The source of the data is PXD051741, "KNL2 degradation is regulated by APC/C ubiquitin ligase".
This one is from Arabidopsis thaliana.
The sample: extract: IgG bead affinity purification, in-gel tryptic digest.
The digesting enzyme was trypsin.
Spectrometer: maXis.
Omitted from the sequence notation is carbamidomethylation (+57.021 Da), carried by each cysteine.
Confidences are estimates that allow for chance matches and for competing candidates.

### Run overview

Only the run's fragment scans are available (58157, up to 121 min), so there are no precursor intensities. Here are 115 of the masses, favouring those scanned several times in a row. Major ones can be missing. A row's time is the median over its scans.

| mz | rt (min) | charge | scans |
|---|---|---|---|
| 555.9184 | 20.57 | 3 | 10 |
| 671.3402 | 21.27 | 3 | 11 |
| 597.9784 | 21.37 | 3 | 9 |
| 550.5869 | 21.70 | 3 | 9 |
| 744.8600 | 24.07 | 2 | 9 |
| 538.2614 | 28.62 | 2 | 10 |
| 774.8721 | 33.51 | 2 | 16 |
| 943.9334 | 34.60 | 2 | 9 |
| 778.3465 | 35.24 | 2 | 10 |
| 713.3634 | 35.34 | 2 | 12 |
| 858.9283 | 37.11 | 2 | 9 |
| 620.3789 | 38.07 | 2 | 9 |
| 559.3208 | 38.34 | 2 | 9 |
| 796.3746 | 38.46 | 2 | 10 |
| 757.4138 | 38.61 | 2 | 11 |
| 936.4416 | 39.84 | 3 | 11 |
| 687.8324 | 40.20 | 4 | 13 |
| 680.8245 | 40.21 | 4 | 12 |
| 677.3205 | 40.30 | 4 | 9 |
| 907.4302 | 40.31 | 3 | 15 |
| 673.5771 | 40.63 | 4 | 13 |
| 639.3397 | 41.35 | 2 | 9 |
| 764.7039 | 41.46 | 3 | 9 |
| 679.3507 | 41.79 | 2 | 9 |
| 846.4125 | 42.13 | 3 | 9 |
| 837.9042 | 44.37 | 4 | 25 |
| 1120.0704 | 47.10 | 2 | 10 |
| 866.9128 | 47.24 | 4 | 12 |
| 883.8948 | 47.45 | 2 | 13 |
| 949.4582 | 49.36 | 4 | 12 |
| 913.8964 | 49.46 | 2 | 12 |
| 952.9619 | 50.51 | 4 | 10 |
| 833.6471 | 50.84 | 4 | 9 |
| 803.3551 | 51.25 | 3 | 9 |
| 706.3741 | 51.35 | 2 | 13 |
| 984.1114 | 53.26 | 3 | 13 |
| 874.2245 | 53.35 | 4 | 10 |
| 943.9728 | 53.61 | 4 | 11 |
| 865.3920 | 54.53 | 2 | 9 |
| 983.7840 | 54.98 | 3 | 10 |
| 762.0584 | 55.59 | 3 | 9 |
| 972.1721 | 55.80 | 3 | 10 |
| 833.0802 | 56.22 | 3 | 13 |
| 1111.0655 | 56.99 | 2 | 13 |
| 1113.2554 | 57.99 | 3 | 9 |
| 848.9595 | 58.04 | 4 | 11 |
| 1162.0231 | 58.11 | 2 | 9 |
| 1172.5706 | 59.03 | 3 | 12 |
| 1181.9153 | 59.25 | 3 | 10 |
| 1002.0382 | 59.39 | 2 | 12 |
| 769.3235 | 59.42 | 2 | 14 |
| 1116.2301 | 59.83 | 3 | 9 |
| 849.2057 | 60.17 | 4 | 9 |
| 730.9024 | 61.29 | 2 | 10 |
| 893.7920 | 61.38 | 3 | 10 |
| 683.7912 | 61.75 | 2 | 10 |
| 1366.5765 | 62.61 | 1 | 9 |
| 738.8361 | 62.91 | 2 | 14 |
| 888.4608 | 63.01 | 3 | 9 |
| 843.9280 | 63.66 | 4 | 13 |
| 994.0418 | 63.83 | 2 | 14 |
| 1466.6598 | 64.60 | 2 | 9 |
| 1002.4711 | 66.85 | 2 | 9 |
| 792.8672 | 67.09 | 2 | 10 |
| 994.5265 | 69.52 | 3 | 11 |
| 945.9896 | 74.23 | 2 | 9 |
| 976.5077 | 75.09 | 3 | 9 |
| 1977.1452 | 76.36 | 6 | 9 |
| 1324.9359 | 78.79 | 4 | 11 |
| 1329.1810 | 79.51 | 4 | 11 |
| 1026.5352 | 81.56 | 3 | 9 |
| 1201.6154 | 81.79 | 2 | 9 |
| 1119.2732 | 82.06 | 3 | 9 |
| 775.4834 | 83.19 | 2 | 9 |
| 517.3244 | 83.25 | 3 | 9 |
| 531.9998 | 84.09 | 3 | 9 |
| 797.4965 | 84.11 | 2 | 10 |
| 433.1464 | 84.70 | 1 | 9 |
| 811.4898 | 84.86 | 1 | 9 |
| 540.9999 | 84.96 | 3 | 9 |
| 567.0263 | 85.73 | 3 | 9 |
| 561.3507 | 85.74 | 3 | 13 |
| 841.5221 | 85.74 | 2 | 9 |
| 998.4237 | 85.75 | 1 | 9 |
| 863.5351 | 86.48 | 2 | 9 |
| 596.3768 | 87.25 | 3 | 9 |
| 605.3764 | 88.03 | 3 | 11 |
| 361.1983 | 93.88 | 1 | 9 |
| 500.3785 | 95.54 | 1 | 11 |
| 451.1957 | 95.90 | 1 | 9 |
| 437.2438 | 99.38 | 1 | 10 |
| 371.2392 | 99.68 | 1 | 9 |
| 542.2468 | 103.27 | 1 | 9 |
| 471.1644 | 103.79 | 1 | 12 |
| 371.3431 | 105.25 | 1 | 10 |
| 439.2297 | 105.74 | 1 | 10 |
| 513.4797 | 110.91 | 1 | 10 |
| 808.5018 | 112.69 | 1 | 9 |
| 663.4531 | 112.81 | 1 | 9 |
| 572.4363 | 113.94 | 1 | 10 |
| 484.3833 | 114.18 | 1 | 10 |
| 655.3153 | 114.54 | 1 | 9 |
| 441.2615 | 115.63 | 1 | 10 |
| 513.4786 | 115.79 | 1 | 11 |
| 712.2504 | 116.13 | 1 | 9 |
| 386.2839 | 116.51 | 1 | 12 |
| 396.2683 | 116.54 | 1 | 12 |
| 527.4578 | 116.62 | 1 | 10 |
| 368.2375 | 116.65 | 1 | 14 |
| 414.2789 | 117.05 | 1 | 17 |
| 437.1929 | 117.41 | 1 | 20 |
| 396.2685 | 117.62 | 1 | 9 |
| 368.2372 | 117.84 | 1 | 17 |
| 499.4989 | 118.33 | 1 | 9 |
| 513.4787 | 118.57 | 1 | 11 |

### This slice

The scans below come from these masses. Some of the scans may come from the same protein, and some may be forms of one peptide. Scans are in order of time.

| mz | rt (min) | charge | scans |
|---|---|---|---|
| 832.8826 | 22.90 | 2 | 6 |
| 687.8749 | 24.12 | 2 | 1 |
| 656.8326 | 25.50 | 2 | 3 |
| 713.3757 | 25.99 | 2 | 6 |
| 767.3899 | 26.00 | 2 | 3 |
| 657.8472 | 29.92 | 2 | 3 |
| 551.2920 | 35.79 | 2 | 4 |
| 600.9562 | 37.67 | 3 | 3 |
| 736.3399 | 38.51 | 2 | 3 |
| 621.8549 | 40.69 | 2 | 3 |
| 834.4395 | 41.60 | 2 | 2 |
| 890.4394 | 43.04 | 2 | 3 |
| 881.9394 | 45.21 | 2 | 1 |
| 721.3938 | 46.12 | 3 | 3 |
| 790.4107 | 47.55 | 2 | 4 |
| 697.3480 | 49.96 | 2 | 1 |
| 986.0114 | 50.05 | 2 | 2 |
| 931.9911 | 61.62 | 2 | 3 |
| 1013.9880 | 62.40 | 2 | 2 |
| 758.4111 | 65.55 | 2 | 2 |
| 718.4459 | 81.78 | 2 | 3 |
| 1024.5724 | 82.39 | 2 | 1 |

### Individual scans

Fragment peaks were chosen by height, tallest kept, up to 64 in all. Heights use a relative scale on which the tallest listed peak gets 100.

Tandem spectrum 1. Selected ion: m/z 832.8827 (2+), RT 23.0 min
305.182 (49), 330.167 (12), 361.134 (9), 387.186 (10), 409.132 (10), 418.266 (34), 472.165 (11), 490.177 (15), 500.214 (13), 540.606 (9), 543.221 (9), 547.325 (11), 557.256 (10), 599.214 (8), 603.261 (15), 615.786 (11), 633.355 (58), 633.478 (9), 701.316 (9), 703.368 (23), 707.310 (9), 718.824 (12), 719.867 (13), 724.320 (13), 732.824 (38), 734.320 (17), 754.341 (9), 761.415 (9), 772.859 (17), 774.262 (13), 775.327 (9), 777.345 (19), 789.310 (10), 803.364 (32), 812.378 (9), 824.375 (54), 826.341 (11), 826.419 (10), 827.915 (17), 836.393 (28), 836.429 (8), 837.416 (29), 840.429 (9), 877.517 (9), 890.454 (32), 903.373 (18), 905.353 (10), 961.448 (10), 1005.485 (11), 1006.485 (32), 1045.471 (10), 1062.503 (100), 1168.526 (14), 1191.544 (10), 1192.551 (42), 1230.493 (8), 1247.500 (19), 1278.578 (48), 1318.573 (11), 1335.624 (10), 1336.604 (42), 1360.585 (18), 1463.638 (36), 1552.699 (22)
Marked peaks: 305.18 = y(3); 418.27 = y(4); 633.36 = y(6); 761.42 = y(7); 890.45 = y(8); 1005.49 = y(9); 1062.50 = y(10); 1191.54 = y(11); 1278.58 = y(12); 732.82 = y(14)^2+; 330.17 = b(3); 387.19 = b(4); 603.26 = b(6); 1247.50 = b(12); 1360.59 = b(13); 1045.47 = y(10)-NH3; 1318.57 = y(13)-NH3; 824.38 = precursor-NH3^2+; 361.13 = SEGS internal
Sequence: ISEGSEGDEQSQITGK
Assignment confidence: firm, 99%

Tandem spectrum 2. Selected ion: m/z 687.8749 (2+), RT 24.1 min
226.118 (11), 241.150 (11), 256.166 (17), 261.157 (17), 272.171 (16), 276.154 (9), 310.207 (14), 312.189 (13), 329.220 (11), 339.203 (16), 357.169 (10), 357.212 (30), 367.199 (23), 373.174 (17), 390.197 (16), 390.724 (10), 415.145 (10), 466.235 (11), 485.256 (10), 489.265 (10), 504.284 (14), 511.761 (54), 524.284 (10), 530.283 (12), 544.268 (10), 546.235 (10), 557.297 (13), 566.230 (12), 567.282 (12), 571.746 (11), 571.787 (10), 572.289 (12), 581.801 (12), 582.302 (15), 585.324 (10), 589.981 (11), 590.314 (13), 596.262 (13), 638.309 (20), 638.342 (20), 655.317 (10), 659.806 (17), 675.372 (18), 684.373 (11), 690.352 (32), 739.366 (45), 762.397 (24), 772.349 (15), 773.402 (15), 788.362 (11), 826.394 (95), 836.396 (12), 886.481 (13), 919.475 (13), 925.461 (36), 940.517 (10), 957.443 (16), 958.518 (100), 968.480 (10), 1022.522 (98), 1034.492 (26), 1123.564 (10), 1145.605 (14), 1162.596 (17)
Marked peaks: 261.16 = y(2); 390.20 = y(3); 489.27 = y(4); 919.48 = y(8); 1034.49 = y(9); 1162.60 = y(10); 581.80 = y(10)^2+; 638.34 = y(11)^2+; 585.32 = b(5); 773.40 = b(7); 886.48 = b(8); 373.17 = y(3)-NH3; 582.30 = y(10)^2+ 13C
Sequence: VLKDETSLVENK
Assignment confidence: good, 90%

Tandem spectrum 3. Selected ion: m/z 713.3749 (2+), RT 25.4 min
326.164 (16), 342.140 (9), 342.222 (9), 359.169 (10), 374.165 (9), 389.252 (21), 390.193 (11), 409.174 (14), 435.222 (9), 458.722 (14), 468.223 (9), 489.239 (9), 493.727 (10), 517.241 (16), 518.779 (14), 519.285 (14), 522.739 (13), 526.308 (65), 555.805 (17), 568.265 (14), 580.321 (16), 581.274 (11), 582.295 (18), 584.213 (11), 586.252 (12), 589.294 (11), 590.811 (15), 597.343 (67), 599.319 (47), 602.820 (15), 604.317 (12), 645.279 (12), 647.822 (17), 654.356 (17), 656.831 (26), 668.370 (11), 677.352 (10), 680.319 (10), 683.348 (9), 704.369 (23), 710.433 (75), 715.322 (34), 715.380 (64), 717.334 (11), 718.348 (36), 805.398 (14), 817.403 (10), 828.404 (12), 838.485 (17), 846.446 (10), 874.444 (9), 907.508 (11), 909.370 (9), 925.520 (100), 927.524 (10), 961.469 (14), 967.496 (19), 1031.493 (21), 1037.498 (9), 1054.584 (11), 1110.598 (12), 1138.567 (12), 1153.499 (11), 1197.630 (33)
Marked peaks: 389.25 = y(3); 526.31 = y(4); 597.34 = y(5); 710.43 = y(6); 838.49 = y(7); 925.52 = y(8); 1110.60 = y(10); 555.81 = y(10)^2+; 1197.63 = y(11); 599.32 = y(11)^2+; 656.83 = y(12)^2+; 1037.50 = b(10); 580.32 = y(5)-NH3; 907.51 = y(8)-H2O; 518.78 = y(9)-NH3^2+; 590.81 = y(11)-NH3^2+; 647.82 = y(12)-H2O^2+; 704.37 = precursor-H2O^2+; 519.29 = y(9)-NH3^2+ 13C
Sequence: IDSGQSQLAHTLR
Assignment confidence: firm, 99%

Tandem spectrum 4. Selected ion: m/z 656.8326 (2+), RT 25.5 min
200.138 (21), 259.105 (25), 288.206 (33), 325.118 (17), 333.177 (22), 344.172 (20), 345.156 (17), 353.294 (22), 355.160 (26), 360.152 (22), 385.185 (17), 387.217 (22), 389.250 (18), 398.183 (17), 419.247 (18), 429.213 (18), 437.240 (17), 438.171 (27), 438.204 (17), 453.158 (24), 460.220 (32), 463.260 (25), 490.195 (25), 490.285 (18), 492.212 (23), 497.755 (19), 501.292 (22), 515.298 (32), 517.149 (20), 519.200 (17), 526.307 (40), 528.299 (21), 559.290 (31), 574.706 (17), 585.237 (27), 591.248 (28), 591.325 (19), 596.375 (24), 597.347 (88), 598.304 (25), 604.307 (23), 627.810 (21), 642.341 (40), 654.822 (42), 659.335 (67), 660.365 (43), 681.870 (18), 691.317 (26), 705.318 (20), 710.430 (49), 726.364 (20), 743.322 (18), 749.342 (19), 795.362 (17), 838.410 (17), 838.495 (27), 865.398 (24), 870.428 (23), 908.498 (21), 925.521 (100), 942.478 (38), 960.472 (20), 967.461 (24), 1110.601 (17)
Relative to scan 3, the neutral mass is about 113.08 Da lighter. Shared peaks include that scan's y(3), y(4), y(5), y(6), y(7), y(8) and y(10).
Marked peaks: 288.21 = y(2); 389.25 = y(3); 526.31 = y(4); 597.35 = y(5); 710.43 = y(6); 838.50 = y(7); 925.52 = y(8); 463.26 = y(8)^2+; 1110.60 = y(10); 908.50 = y(8)-NH3; 360.15 = SGQS internal
Sequence: DSGQSQLAHTLR
Assignment confidence: firm, 99%

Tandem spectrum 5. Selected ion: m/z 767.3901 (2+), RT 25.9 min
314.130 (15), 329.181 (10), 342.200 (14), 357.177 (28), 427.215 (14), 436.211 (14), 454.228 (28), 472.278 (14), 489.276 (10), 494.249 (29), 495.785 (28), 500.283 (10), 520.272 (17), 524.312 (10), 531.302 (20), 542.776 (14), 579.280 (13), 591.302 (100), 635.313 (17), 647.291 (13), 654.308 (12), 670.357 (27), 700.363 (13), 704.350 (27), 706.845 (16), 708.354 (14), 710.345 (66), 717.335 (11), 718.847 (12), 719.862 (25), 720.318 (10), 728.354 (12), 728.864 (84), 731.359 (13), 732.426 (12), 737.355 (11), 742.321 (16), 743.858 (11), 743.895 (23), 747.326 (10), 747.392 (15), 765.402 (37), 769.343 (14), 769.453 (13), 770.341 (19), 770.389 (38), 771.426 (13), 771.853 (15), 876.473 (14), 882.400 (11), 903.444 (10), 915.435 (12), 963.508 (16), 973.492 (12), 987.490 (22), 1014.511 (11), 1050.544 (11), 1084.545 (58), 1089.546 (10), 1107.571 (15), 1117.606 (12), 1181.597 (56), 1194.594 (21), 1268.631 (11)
Marked peaks: 520.27 = y(5); 732.43 = y(7); 876.47 = y(9); 963.51 = y(10); 1050.54 = y(11); 1107.57 = y(12); 1194.59 = y(13); 427.22 = b(4); 915.44 = b(10); 1014.51 = b(11); 771.43 = y(8)-H2O; 1089.55 = y(12)-H2O
Sequence: LPESGSSSGLVATNSK
Assignment confidence: good, 90%

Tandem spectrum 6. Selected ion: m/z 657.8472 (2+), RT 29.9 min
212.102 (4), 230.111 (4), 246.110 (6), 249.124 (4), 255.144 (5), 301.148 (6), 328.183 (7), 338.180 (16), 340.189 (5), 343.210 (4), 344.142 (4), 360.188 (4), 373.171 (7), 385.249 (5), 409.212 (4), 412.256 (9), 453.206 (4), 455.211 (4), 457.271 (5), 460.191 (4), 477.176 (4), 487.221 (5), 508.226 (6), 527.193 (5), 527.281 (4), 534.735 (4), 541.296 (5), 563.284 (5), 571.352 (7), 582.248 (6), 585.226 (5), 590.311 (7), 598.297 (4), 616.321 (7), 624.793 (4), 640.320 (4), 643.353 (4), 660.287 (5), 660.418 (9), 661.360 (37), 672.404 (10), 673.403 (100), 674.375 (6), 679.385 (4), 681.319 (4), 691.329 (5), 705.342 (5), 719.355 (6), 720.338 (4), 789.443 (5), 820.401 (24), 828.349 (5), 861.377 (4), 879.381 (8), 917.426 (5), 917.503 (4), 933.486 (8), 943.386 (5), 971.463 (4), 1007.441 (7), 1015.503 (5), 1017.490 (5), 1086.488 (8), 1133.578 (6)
Marked peaks: 590.31 = y(5); 719.36 = y(6); 820.40 = y(7); 933.49 = y(8)
Sequence: AVPNITETDQVK
Assignment confidence: good, 90%
Looks chimeric with: NIDDSDLEPAPK (2+), giving 412.26 = y(4); 541.30 = y(5); 971.46 = y(9); 1086.49 = y(10)

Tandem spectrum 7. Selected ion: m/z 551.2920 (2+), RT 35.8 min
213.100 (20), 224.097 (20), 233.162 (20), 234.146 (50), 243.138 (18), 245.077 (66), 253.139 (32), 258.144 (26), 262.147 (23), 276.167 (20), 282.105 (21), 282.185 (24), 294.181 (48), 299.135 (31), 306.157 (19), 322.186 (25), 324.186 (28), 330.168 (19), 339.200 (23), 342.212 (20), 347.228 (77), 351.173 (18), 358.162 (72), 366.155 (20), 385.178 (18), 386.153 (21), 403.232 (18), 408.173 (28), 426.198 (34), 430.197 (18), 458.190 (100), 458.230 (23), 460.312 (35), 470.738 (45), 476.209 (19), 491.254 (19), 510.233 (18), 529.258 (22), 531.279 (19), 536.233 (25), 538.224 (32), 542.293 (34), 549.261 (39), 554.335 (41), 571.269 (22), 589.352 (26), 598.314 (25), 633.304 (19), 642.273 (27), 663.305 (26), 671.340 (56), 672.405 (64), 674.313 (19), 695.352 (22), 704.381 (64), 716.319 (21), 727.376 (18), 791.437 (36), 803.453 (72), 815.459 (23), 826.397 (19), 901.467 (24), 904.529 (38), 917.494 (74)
Marked peaks: 234.15 = y(2); 347.23 = y(3); 460.31 = y(4); 589.35 = y(5); 704.38 = y(6); 803.45 = y(7); 917.49 = y(8); 299.14 = b(3); 642.27 = b(6); 282.11 = b(3)-NH3; 542.29 = precursor-H2O^2+; 358.16 = DEI internal; 426.20 = PNVD internal; 458.19 = NVDE internal
Sequence: SPNVDEILSK
Assignment confidence: firm, 99%

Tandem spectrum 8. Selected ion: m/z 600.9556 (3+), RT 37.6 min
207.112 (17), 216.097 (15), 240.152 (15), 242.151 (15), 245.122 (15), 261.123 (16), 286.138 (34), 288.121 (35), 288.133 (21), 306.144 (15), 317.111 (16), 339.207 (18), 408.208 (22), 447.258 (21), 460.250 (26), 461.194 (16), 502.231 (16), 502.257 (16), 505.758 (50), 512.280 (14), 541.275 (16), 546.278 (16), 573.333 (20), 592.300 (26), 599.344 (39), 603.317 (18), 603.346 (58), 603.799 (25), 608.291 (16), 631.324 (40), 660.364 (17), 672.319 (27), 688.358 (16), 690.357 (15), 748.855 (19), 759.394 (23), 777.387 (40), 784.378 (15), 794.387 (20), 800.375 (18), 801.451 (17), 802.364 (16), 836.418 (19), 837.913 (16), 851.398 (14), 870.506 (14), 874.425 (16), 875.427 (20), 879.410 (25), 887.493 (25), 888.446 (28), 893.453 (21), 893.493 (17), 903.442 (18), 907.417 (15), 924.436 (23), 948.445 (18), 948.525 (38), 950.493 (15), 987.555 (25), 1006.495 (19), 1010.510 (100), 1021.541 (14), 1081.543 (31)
Marked peaks: 512.28 = y(4); 672.32 = y(5); 800.38 = y(6); 1010.51 = y(8); 505.76 = y(8)^2+; 1081.54 = y(9); 541.28 = y(9)^2+; 286.14 = b(3); 502.23 = b(5)-H2O; 288.12 = SAE internal; 288.13 = FSA-H2O internal; 306.14 = FSA internal
Sequence: GEVFSAEAPLQCHLDK
Assignment confidence: good, 90%

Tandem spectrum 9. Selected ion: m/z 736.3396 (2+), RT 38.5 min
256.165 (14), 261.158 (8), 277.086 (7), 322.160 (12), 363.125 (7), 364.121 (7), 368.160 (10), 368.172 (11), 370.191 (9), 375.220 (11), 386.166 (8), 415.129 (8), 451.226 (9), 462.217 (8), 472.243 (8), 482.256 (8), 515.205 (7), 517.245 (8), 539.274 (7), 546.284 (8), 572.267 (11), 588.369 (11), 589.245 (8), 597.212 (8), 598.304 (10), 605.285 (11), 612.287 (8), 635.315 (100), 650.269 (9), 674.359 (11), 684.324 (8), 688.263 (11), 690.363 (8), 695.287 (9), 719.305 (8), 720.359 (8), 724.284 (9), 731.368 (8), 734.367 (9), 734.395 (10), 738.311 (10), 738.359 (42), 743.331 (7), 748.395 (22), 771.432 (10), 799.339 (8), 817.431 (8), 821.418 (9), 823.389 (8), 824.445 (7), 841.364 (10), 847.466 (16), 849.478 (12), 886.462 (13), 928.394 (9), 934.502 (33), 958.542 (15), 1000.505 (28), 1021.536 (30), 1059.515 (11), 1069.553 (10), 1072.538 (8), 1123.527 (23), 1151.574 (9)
Marked peaks: 451.23 = y(3); 635.32 = y(5); 748.40 = y(6); 847.47 = y(7); 934.50 = y(8); 1021.54 = y(9); 724.28 = b(7); 731.37 = y(6)-NH3; 364.12 = SM[+15.9949]E internal
Sequence: SSM[+15.9949]ESSVIPSFER
Assignment confidence: firm, 99%

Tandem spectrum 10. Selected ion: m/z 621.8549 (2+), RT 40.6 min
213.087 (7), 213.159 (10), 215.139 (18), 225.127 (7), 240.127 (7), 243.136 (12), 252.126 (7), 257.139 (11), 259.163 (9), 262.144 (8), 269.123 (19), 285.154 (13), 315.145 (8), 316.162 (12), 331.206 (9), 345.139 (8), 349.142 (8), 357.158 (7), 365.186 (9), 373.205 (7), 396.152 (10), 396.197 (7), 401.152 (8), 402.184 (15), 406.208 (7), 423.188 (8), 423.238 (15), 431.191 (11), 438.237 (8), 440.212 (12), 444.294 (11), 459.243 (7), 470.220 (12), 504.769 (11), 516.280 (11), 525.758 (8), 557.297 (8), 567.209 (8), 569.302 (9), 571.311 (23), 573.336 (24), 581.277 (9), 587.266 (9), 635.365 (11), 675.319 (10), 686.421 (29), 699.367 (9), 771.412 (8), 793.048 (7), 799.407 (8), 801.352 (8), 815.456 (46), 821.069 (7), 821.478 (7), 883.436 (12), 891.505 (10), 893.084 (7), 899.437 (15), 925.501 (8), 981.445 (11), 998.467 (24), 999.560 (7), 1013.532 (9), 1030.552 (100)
Marked peaks: 331.21 = y(3); 444.29 = y(4); 573.34 = y(5); 686.42 = y(6); 815.46 = y(7); 1030.55 = y(9); 213.16 = b(2); 557.30 = b(5); 799.41 = b(7); 925.50 = y(8)-H2O; 1013.53 = y(9)-NH3; 345.14 = SQE internal
Sequence: LVSQELEIVGR
Assignment confidence: firm, 99%

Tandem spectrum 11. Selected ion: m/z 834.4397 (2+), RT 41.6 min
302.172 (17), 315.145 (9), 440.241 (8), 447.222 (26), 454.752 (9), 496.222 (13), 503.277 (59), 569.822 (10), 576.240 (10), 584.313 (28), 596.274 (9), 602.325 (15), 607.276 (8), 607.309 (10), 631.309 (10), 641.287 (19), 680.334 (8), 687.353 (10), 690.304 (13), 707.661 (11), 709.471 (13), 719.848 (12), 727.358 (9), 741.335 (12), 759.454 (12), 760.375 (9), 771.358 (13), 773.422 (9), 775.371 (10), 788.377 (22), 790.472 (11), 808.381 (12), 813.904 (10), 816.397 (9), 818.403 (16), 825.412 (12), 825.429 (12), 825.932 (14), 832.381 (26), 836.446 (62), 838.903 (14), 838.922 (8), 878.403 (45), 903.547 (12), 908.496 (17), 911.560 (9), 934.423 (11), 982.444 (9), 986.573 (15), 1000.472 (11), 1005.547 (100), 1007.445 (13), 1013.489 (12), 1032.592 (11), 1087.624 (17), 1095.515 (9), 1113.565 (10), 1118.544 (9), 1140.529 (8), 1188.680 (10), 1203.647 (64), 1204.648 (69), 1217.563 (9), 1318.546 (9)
Marked peaks: 584.31 = y(5); 908.50 = y(8); 454.75 = y(8)^2+; 1005.55 = y(9); 503.28 = y(9)^2+; 1203.65 = y(11); 602.33 = y(11)^2+; 302.17 = b(3); 447.22 = b(4)-H2O; 825.43 = precursor-H2O^2+; 825.93 = precursor-NH3^2+; 1204.65 = y(11) 13C
Sequence: TLSYPTPPLNPQSPR
Assignment confidence: good, 90%

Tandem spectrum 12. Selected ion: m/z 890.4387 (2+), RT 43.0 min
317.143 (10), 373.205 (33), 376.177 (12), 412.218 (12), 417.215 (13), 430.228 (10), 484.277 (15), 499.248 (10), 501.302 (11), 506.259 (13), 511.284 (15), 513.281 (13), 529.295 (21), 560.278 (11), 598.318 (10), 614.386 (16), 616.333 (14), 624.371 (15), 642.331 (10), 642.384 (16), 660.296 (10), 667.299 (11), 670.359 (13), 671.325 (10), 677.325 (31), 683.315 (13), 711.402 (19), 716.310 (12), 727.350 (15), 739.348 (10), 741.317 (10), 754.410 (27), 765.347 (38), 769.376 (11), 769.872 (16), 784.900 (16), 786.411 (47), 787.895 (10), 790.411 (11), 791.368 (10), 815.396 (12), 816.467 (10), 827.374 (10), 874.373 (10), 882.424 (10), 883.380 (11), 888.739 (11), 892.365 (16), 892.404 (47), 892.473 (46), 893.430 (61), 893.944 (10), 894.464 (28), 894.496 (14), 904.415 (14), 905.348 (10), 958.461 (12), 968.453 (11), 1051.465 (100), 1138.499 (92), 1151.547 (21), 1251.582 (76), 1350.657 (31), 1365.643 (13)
Marked peaks: 667.30 = y(5); 1051.47 = y(9); 1138.50 = y(10); 1251.58 = y(11); 1350.66 = y(12); 430.23 = b(5); 529.30 = b(6); 642.38 = b(7); 412.22 = b(5)-H2O; 511.28 = b(6)-H2O; 624.37 = b(7)-H2O; 711.40 = b(8)-H2O; 501.30 = a(6); 614.39 = a(7); 317.14 = TSGA internal
Sequence: LTSGAVLSPSEASEEFR
Assignment confidence: good, 90%

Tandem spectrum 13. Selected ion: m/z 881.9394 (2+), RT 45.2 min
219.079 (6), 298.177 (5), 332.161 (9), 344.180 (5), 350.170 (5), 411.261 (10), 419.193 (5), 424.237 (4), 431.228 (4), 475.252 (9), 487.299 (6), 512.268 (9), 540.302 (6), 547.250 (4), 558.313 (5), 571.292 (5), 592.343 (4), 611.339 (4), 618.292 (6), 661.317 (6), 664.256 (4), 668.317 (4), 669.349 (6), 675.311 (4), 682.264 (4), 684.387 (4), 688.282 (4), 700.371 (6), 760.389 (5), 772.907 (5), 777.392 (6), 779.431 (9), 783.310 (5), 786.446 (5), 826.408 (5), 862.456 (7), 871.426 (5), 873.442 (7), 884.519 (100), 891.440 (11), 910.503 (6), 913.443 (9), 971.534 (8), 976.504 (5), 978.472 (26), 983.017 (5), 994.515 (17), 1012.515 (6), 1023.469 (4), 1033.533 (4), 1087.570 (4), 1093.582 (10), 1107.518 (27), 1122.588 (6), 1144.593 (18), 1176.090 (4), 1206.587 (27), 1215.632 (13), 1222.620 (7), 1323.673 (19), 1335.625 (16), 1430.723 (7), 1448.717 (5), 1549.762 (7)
Marked peaks: 487.30 = y(4); 786.45 = y(7); 1087.57 = y(10); 1144.59 = y(11); 1215.63 = y(12); 1430.72 = y(15); 219.08 = b(2); 332.16 = b(3); 419.19 = b(4); 547.25 = b(6); 618.29 = b(7); 675.31 = b(8)
Sequence: AM[+15.9949]ISGAAGSVDALDQAIR selected as M+1
Assignment confidence: good, 85%
Runners-up: another sequence or form (speculative, 15%)

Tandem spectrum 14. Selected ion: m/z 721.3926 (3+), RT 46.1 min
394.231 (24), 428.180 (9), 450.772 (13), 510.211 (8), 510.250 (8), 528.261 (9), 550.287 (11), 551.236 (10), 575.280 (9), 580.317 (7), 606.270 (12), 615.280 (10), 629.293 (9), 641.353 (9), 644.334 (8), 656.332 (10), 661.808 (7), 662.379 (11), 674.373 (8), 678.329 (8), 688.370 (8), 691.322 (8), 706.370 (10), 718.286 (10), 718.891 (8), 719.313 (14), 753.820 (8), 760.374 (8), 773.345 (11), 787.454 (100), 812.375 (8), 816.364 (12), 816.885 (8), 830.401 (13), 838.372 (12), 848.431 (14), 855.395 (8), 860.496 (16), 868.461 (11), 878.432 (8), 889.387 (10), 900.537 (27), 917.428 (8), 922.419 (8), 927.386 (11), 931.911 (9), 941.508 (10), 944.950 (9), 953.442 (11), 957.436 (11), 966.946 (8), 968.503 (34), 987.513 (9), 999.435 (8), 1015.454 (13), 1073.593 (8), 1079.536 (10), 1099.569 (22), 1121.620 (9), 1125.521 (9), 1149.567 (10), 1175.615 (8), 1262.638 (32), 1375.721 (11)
Marked peaks: 787.45 = y(7); 394.23 = y(7)^2+; 900.54 = y(8); 450.77 = y(8)^2+; 868.46 = y(16)^2+; 968.50 = y(18)^2+; 941.51 = b(9); 1099.57 = b(11); 550.29 = b(11)^2+; 1262.64 = b(12); 1375.72 = b(13); 688.37 = b(13)^2+; 641.35 = PSITEL internal
Sequence: LIAERPSSSTGYLPSITELK
Assignment confidence: good, 90%

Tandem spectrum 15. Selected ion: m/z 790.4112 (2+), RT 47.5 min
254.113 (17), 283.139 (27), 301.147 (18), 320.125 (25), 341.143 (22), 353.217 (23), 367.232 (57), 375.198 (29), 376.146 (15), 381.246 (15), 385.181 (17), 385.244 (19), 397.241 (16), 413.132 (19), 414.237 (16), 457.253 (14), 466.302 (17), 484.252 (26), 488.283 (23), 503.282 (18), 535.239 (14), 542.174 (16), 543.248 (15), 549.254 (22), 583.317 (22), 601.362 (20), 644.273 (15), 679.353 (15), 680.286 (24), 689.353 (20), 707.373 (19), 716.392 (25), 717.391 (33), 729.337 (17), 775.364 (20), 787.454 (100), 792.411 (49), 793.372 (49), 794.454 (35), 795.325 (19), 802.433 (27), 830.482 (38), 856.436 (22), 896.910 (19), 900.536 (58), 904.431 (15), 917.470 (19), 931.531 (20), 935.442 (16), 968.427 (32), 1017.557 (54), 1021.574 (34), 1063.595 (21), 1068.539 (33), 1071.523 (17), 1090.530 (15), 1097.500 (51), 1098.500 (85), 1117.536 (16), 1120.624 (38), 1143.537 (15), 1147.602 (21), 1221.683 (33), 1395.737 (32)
Against scan 14, the neutral mass is about 582.35 Da lighter. Shared peaks include scan 14's y(7) and y(8). Moved by the same mass: that scan's b(12) to 680.29 (b(7) here), b(13) to 793.37 (b(8) here).
Marked peaks: 787.45 = y(7); 900.54 = y(8); 1063.60 = y(9); 1120.62 = y(10); 1221.68 = y(11); 1395.74 = y(13); 680.29 = b(7); 793.37 = b(8); 1090.53 = b(11); 689.35 = y(13)-H2O^2+; 254.11 = b(3)-H2O; 341.14 = b(4)-H2O; 775.36 = b(8)-H2O
Sequence: PSSSTGYLPSITELK
Assignment confidence: firm, 99%

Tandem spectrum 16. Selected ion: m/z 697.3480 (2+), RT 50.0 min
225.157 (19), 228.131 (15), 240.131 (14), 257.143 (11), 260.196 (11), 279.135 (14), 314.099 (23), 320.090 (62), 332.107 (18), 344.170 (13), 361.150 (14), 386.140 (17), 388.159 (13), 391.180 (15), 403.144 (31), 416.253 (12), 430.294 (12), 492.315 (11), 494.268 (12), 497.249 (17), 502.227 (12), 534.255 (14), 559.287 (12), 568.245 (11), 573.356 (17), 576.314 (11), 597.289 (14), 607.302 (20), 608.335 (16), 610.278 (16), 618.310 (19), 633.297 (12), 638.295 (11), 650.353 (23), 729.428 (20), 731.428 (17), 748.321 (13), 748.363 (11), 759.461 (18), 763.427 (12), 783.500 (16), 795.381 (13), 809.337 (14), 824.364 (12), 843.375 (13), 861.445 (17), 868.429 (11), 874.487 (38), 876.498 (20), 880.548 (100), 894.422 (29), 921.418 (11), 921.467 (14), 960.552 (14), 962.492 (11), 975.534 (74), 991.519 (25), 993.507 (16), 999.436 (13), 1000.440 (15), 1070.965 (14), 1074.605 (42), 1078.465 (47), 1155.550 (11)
Marked peaks: 260.20 = y(2); 573.36 = y(5); 759.46 = y(7); 874.49 = y(8); 975.53 = y(9); 1074.61 = y(10); 320.09 = b(3)
Sequence: DGM[+15.9949]VTDSVAEILK
Assignment confidence: firm, 99%

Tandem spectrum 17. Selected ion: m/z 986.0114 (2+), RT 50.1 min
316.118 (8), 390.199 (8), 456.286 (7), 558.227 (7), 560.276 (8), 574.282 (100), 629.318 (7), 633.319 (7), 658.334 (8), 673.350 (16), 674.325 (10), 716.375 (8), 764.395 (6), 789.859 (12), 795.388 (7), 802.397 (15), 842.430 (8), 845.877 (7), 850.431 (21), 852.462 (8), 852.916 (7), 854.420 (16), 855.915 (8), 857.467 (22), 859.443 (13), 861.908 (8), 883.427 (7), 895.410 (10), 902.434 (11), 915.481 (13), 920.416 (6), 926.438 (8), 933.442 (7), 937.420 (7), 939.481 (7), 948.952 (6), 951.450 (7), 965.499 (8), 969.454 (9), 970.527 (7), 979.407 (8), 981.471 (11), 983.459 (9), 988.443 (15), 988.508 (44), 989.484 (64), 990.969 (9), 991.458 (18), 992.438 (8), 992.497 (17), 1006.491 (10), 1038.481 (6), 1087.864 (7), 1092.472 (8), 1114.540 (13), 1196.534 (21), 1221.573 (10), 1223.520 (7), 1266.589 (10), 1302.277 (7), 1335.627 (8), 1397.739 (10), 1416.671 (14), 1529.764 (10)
Marked peaks: 390.20 = y(3); 574.28 = y(5); 673.35 = y(6); 802.40 = y(7); 915.48 = y(8); 1416.67 = y(12); 1529.76 = y(13); 1397.74 = b(13); 842.43 = y(15)-H2O^2+; 926.44 = b(9)-NH3
Sequence: AVVTAICNNILEVPSDQK
Assignment confidence: good, 90%

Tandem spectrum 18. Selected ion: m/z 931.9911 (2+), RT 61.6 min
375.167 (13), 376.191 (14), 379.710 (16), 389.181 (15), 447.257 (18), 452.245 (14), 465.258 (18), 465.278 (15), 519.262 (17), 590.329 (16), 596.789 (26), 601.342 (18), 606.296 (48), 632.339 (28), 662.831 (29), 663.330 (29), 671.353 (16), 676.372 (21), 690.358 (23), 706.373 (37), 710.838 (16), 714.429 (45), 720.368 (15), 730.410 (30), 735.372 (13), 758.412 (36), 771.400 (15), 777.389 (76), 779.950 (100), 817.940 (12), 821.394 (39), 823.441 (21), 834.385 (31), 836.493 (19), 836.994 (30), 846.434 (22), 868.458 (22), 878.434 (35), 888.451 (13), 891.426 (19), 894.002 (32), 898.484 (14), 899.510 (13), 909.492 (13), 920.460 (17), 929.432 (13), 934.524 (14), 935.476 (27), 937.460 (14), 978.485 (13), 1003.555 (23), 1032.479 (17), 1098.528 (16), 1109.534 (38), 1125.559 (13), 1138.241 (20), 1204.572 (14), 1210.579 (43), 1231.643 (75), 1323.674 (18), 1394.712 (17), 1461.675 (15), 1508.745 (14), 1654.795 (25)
Marked peaks: 821.39 = y(6); 920.46 = y(7); 1231.64 = y(10); 1394.71 = y(11); 1508.75 = y(12); 632.34 = b(6); 452.25 = b(5)-NH3
Sequence: AVALNYPTLVPAYWER
Assignment confidence: good, 90%

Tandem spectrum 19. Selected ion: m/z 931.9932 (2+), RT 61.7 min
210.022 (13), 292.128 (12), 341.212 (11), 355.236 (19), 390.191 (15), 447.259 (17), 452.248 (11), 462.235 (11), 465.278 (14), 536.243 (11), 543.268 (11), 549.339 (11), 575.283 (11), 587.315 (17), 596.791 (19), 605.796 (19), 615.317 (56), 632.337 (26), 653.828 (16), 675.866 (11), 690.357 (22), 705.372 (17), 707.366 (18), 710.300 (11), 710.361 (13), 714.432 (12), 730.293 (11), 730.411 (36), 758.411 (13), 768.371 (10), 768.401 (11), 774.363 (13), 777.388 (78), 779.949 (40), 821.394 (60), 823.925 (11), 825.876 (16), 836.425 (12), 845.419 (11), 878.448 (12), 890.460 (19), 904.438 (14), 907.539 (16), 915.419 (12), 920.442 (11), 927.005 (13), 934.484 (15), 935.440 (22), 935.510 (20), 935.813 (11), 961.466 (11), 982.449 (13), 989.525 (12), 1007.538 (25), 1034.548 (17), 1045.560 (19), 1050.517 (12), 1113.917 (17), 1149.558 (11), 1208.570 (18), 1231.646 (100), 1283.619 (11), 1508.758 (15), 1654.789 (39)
The same precursor as scan 18 and at about the same time. Shared peaks include that scan's b(6), y(6), y(10) and y(12).
Marked peaks: 821.39 = y(6); 1231.65 = y(10); 1508.76 = y(12); 355.24 = b(4); 632.34 = b(6); 452.25 = b(5)-NH3; 615.32 = b(6)-NH3; 462.24 = ALNY internal
Sequence: AVALNYPTLVPAYWER
Assignment confidence: tentative, 60%
Runners-up: another sequence or form (tentative, 40%)

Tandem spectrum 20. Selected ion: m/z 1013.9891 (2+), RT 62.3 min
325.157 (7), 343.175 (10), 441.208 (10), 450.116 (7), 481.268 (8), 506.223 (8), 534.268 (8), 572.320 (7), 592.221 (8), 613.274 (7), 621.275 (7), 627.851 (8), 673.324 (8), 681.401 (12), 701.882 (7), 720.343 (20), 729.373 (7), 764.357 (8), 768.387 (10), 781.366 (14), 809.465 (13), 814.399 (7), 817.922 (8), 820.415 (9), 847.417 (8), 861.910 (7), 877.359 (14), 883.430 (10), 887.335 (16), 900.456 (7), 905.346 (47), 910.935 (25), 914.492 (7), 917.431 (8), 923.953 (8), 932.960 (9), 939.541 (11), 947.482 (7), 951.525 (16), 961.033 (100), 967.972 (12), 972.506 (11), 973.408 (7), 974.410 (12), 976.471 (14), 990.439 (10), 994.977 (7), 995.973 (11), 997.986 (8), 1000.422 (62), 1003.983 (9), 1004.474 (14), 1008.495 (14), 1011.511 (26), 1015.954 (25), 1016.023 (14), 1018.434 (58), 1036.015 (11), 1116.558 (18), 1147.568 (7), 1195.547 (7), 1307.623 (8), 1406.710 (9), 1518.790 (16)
Marked peaks: 621.28 = y(6); 720.34 = y(7); 1116.56 = y(11); 343.18 = b(3); 1008.50 = b(9); 1307.62 = b(12); 1406.71 = b(13); 817.92 = b(15)^2+; 932.96 = b(17)^2+; 976.47 = b(18)^2+; 325.16 = b(3)-H2O; 923.95 = b(17)-H2O^2+; 967.97 = b(18)-NH3^2+
Sequence: EGRPWIGDPADIVLDETSG
Assignment confidence: good, 90%

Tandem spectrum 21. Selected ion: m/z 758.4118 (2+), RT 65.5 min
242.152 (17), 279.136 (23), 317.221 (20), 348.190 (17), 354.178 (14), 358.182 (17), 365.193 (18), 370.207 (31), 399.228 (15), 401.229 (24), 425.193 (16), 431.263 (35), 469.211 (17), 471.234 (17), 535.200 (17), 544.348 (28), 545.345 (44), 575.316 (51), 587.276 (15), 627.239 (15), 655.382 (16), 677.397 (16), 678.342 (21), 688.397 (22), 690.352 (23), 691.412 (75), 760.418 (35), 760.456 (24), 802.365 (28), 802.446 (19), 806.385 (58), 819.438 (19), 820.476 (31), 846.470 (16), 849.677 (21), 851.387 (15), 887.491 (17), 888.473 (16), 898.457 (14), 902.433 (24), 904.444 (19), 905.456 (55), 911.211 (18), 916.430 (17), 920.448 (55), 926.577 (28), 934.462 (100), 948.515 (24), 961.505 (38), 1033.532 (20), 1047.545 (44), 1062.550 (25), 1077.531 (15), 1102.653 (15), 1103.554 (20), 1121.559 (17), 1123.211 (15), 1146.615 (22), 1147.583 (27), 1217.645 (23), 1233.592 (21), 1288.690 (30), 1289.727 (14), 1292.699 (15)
Marked peaks: 575.32 = y(5); 688.40 = y(6); 819.44 = y(7); 934.46 = y(8); 1047.55 = y(9); 1146.62 = y(10); 1217.65 = y(11); 1288.69 = y(12); 370.21 = b(4)
Sequence: VQAAVLDMIAEISR
Assignment confidence: firm, 99%

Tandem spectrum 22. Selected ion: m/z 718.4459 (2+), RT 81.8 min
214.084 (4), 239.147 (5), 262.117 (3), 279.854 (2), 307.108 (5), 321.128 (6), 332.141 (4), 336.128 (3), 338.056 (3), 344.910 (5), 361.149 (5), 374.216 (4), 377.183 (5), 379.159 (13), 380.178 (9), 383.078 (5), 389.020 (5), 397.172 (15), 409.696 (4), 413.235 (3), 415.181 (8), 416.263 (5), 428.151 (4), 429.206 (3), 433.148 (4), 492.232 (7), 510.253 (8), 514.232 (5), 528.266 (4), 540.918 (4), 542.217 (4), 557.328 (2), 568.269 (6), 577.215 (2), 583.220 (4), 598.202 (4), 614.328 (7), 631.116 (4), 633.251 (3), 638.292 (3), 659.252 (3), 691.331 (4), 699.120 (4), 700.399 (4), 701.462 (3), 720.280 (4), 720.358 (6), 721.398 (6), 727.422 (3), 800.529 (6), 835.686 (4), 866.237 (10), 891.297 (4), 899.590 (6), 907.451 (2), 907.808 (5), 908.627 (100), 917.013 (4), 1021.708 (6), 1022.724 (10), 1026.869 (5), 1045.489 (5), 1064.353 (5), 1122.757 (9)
Marked peaks: 908.63 = y(8); 1021.71 = y(9); 1122.76 = y(10); 415.18 = b(4); 528.27 = b(5); 397.17 = b(4)-H2O; 510.25 = b(5)-H2O; 413.24 = PTTI internal
Sequence: DPTTIPALLLLLR
Assignment confidence: good, 90%

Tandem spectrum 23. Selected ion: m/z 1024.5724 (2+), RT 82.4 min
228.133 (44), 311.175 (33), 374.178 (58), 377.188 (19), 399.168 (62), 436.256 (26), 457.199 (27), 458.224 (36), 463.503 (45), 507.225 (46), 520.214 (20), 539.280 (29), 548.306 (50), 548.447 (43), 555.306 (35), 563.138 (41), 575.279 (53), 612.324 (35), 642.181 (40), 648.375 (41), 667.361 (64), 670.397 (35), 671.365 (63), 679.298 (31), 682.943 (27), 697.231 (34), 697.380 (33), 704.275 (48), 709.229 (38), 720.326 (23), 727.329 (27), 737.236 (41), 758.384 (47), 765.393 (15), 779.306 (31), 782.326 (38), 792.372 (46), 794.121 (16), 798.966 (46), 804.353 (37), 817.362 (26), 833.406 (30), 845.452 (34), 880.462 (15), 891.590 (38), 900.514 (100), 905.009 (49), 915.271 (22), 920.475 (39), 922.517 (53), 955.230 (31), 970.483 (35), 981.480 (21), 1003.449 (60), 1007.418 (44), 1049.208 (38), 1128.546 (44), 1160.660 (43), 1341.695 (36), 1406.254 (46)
Marked peaks: 548.31 = y(5); 900.51 = y(9); 1160.66 = y(11); 458.22 = b(5); 539.28 = b(6)-H2O
Sequence: IGTADVLAFFLPGVVSQVSK
Assignment confidence: tentative, 60%
Runners-up: another sequence or form (tentative, 40%)

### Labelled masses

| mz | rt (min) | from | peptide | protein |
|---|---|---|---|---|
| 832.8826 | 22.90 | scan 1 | ISEGSEGDEQSQITGK | VCR |
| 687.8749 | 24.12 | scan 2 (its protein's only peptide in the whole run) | VLKDETSLVENK | RAD23B (rests on one peptide) |
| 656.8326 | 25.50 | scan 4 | DSGQSQLAHTLR | VCR |
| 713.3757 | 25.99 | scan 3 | IDSGQSQLAHTLR | VCR |
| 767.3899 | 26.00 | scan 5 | LPESGSSSGLVATNSK | VCR |
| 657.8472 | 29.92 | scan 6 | AVPNITETDQVK | hypothetical protein (A0A7G2EA08) |
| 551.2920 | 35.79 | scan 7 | SPNVDEILSK | hypothetical protein (A0A7G2F3K0) |
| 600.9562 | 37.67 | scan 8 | GEVFSAEAPLQCHLDK | VCR |
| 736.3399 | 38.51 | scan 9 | SSM[+15.9949]ESSVIPSFER | VCR |
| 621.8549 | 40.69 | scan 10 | LVSQELEIVGR | hypothetical protein (A0A7G2EA08) |
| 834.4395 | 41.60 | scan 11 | TLSYPTPPLNPQSPR | VCR |
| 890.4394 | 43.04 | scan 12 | LTSGAVLSPSEASEEFR | hypothetical protein (A0A7G2EA08) |
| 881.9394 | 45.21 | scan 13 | AM[+15.9949]ISGAAGSVDALDQAIR selected as M+1 | hypothetical protein (A0A7G2EA08) |
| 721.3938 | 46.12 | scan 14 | LIAERPSSSTGYLPSITELK | hypothetical protein (A0A7G2EA08) |
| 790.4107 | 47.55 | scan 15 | PSSSTGYLPSITELK | hypothetical protein (A0A7G2EA08) |
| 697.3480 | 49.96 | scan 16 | DGM[+15.9949]VTDSVAEILK | hypothetical protein (A0A7G2F3K0) |
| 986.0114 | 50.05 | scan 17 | AVVTAICNNILEVPSDQK | Uncharacterized protein (A0A654EZE2) |
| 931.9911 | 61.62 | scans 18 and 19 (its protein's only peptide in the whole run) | AVALNYPTLVPAYWER | hypothetical protein (A0A7G2F440) (rests on one peptide) |
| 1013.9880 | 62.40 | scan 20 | EGRPWIGDPADIVLDETSG | KEG |
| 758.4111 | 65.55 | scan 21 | VQAAVLDMIAEISR | hypothetical protein (A0A7G2EA08) |
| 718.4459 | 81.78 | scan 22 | DPTTIPALLLLLR | hypothetical protein (A0A7G2EA08) |
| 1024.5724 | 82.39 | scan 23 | IGTADVLAFFLPGVVSQVSK (uncertain) | hypothetical protein (A0A7G2EA08), if the peptide is right |

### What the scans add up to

- Scans 1, 3, 4, 5, 8, 9 and 11: 7 peptides of Varicose-related protein (VCR, Q9LTT9). These scans cover residues 79-93, 251-266, 313-328, 862-877, 1097-1109 and 1137-1149 of its 1340 residues.
- Scans 6, 10, 12, 13, 14, 15, 21 and 22: 8 peptides of hypothetical protein (AT9943_LOCUS5896, A0A7G2EA08). These scans cover residues 46-58, 138-154, 290-307, 564-583, 594-605, 916-926 and 1193-1206 of its 1469 residues. Scan 23 may belong here too.
- Scans 7 and 16: 2 peptides of hypothetical protein (AT9943_LOCUS17753, A0A7G2F3K0). These scans cover residues 271-280 and 289-301 of its 1242 residues.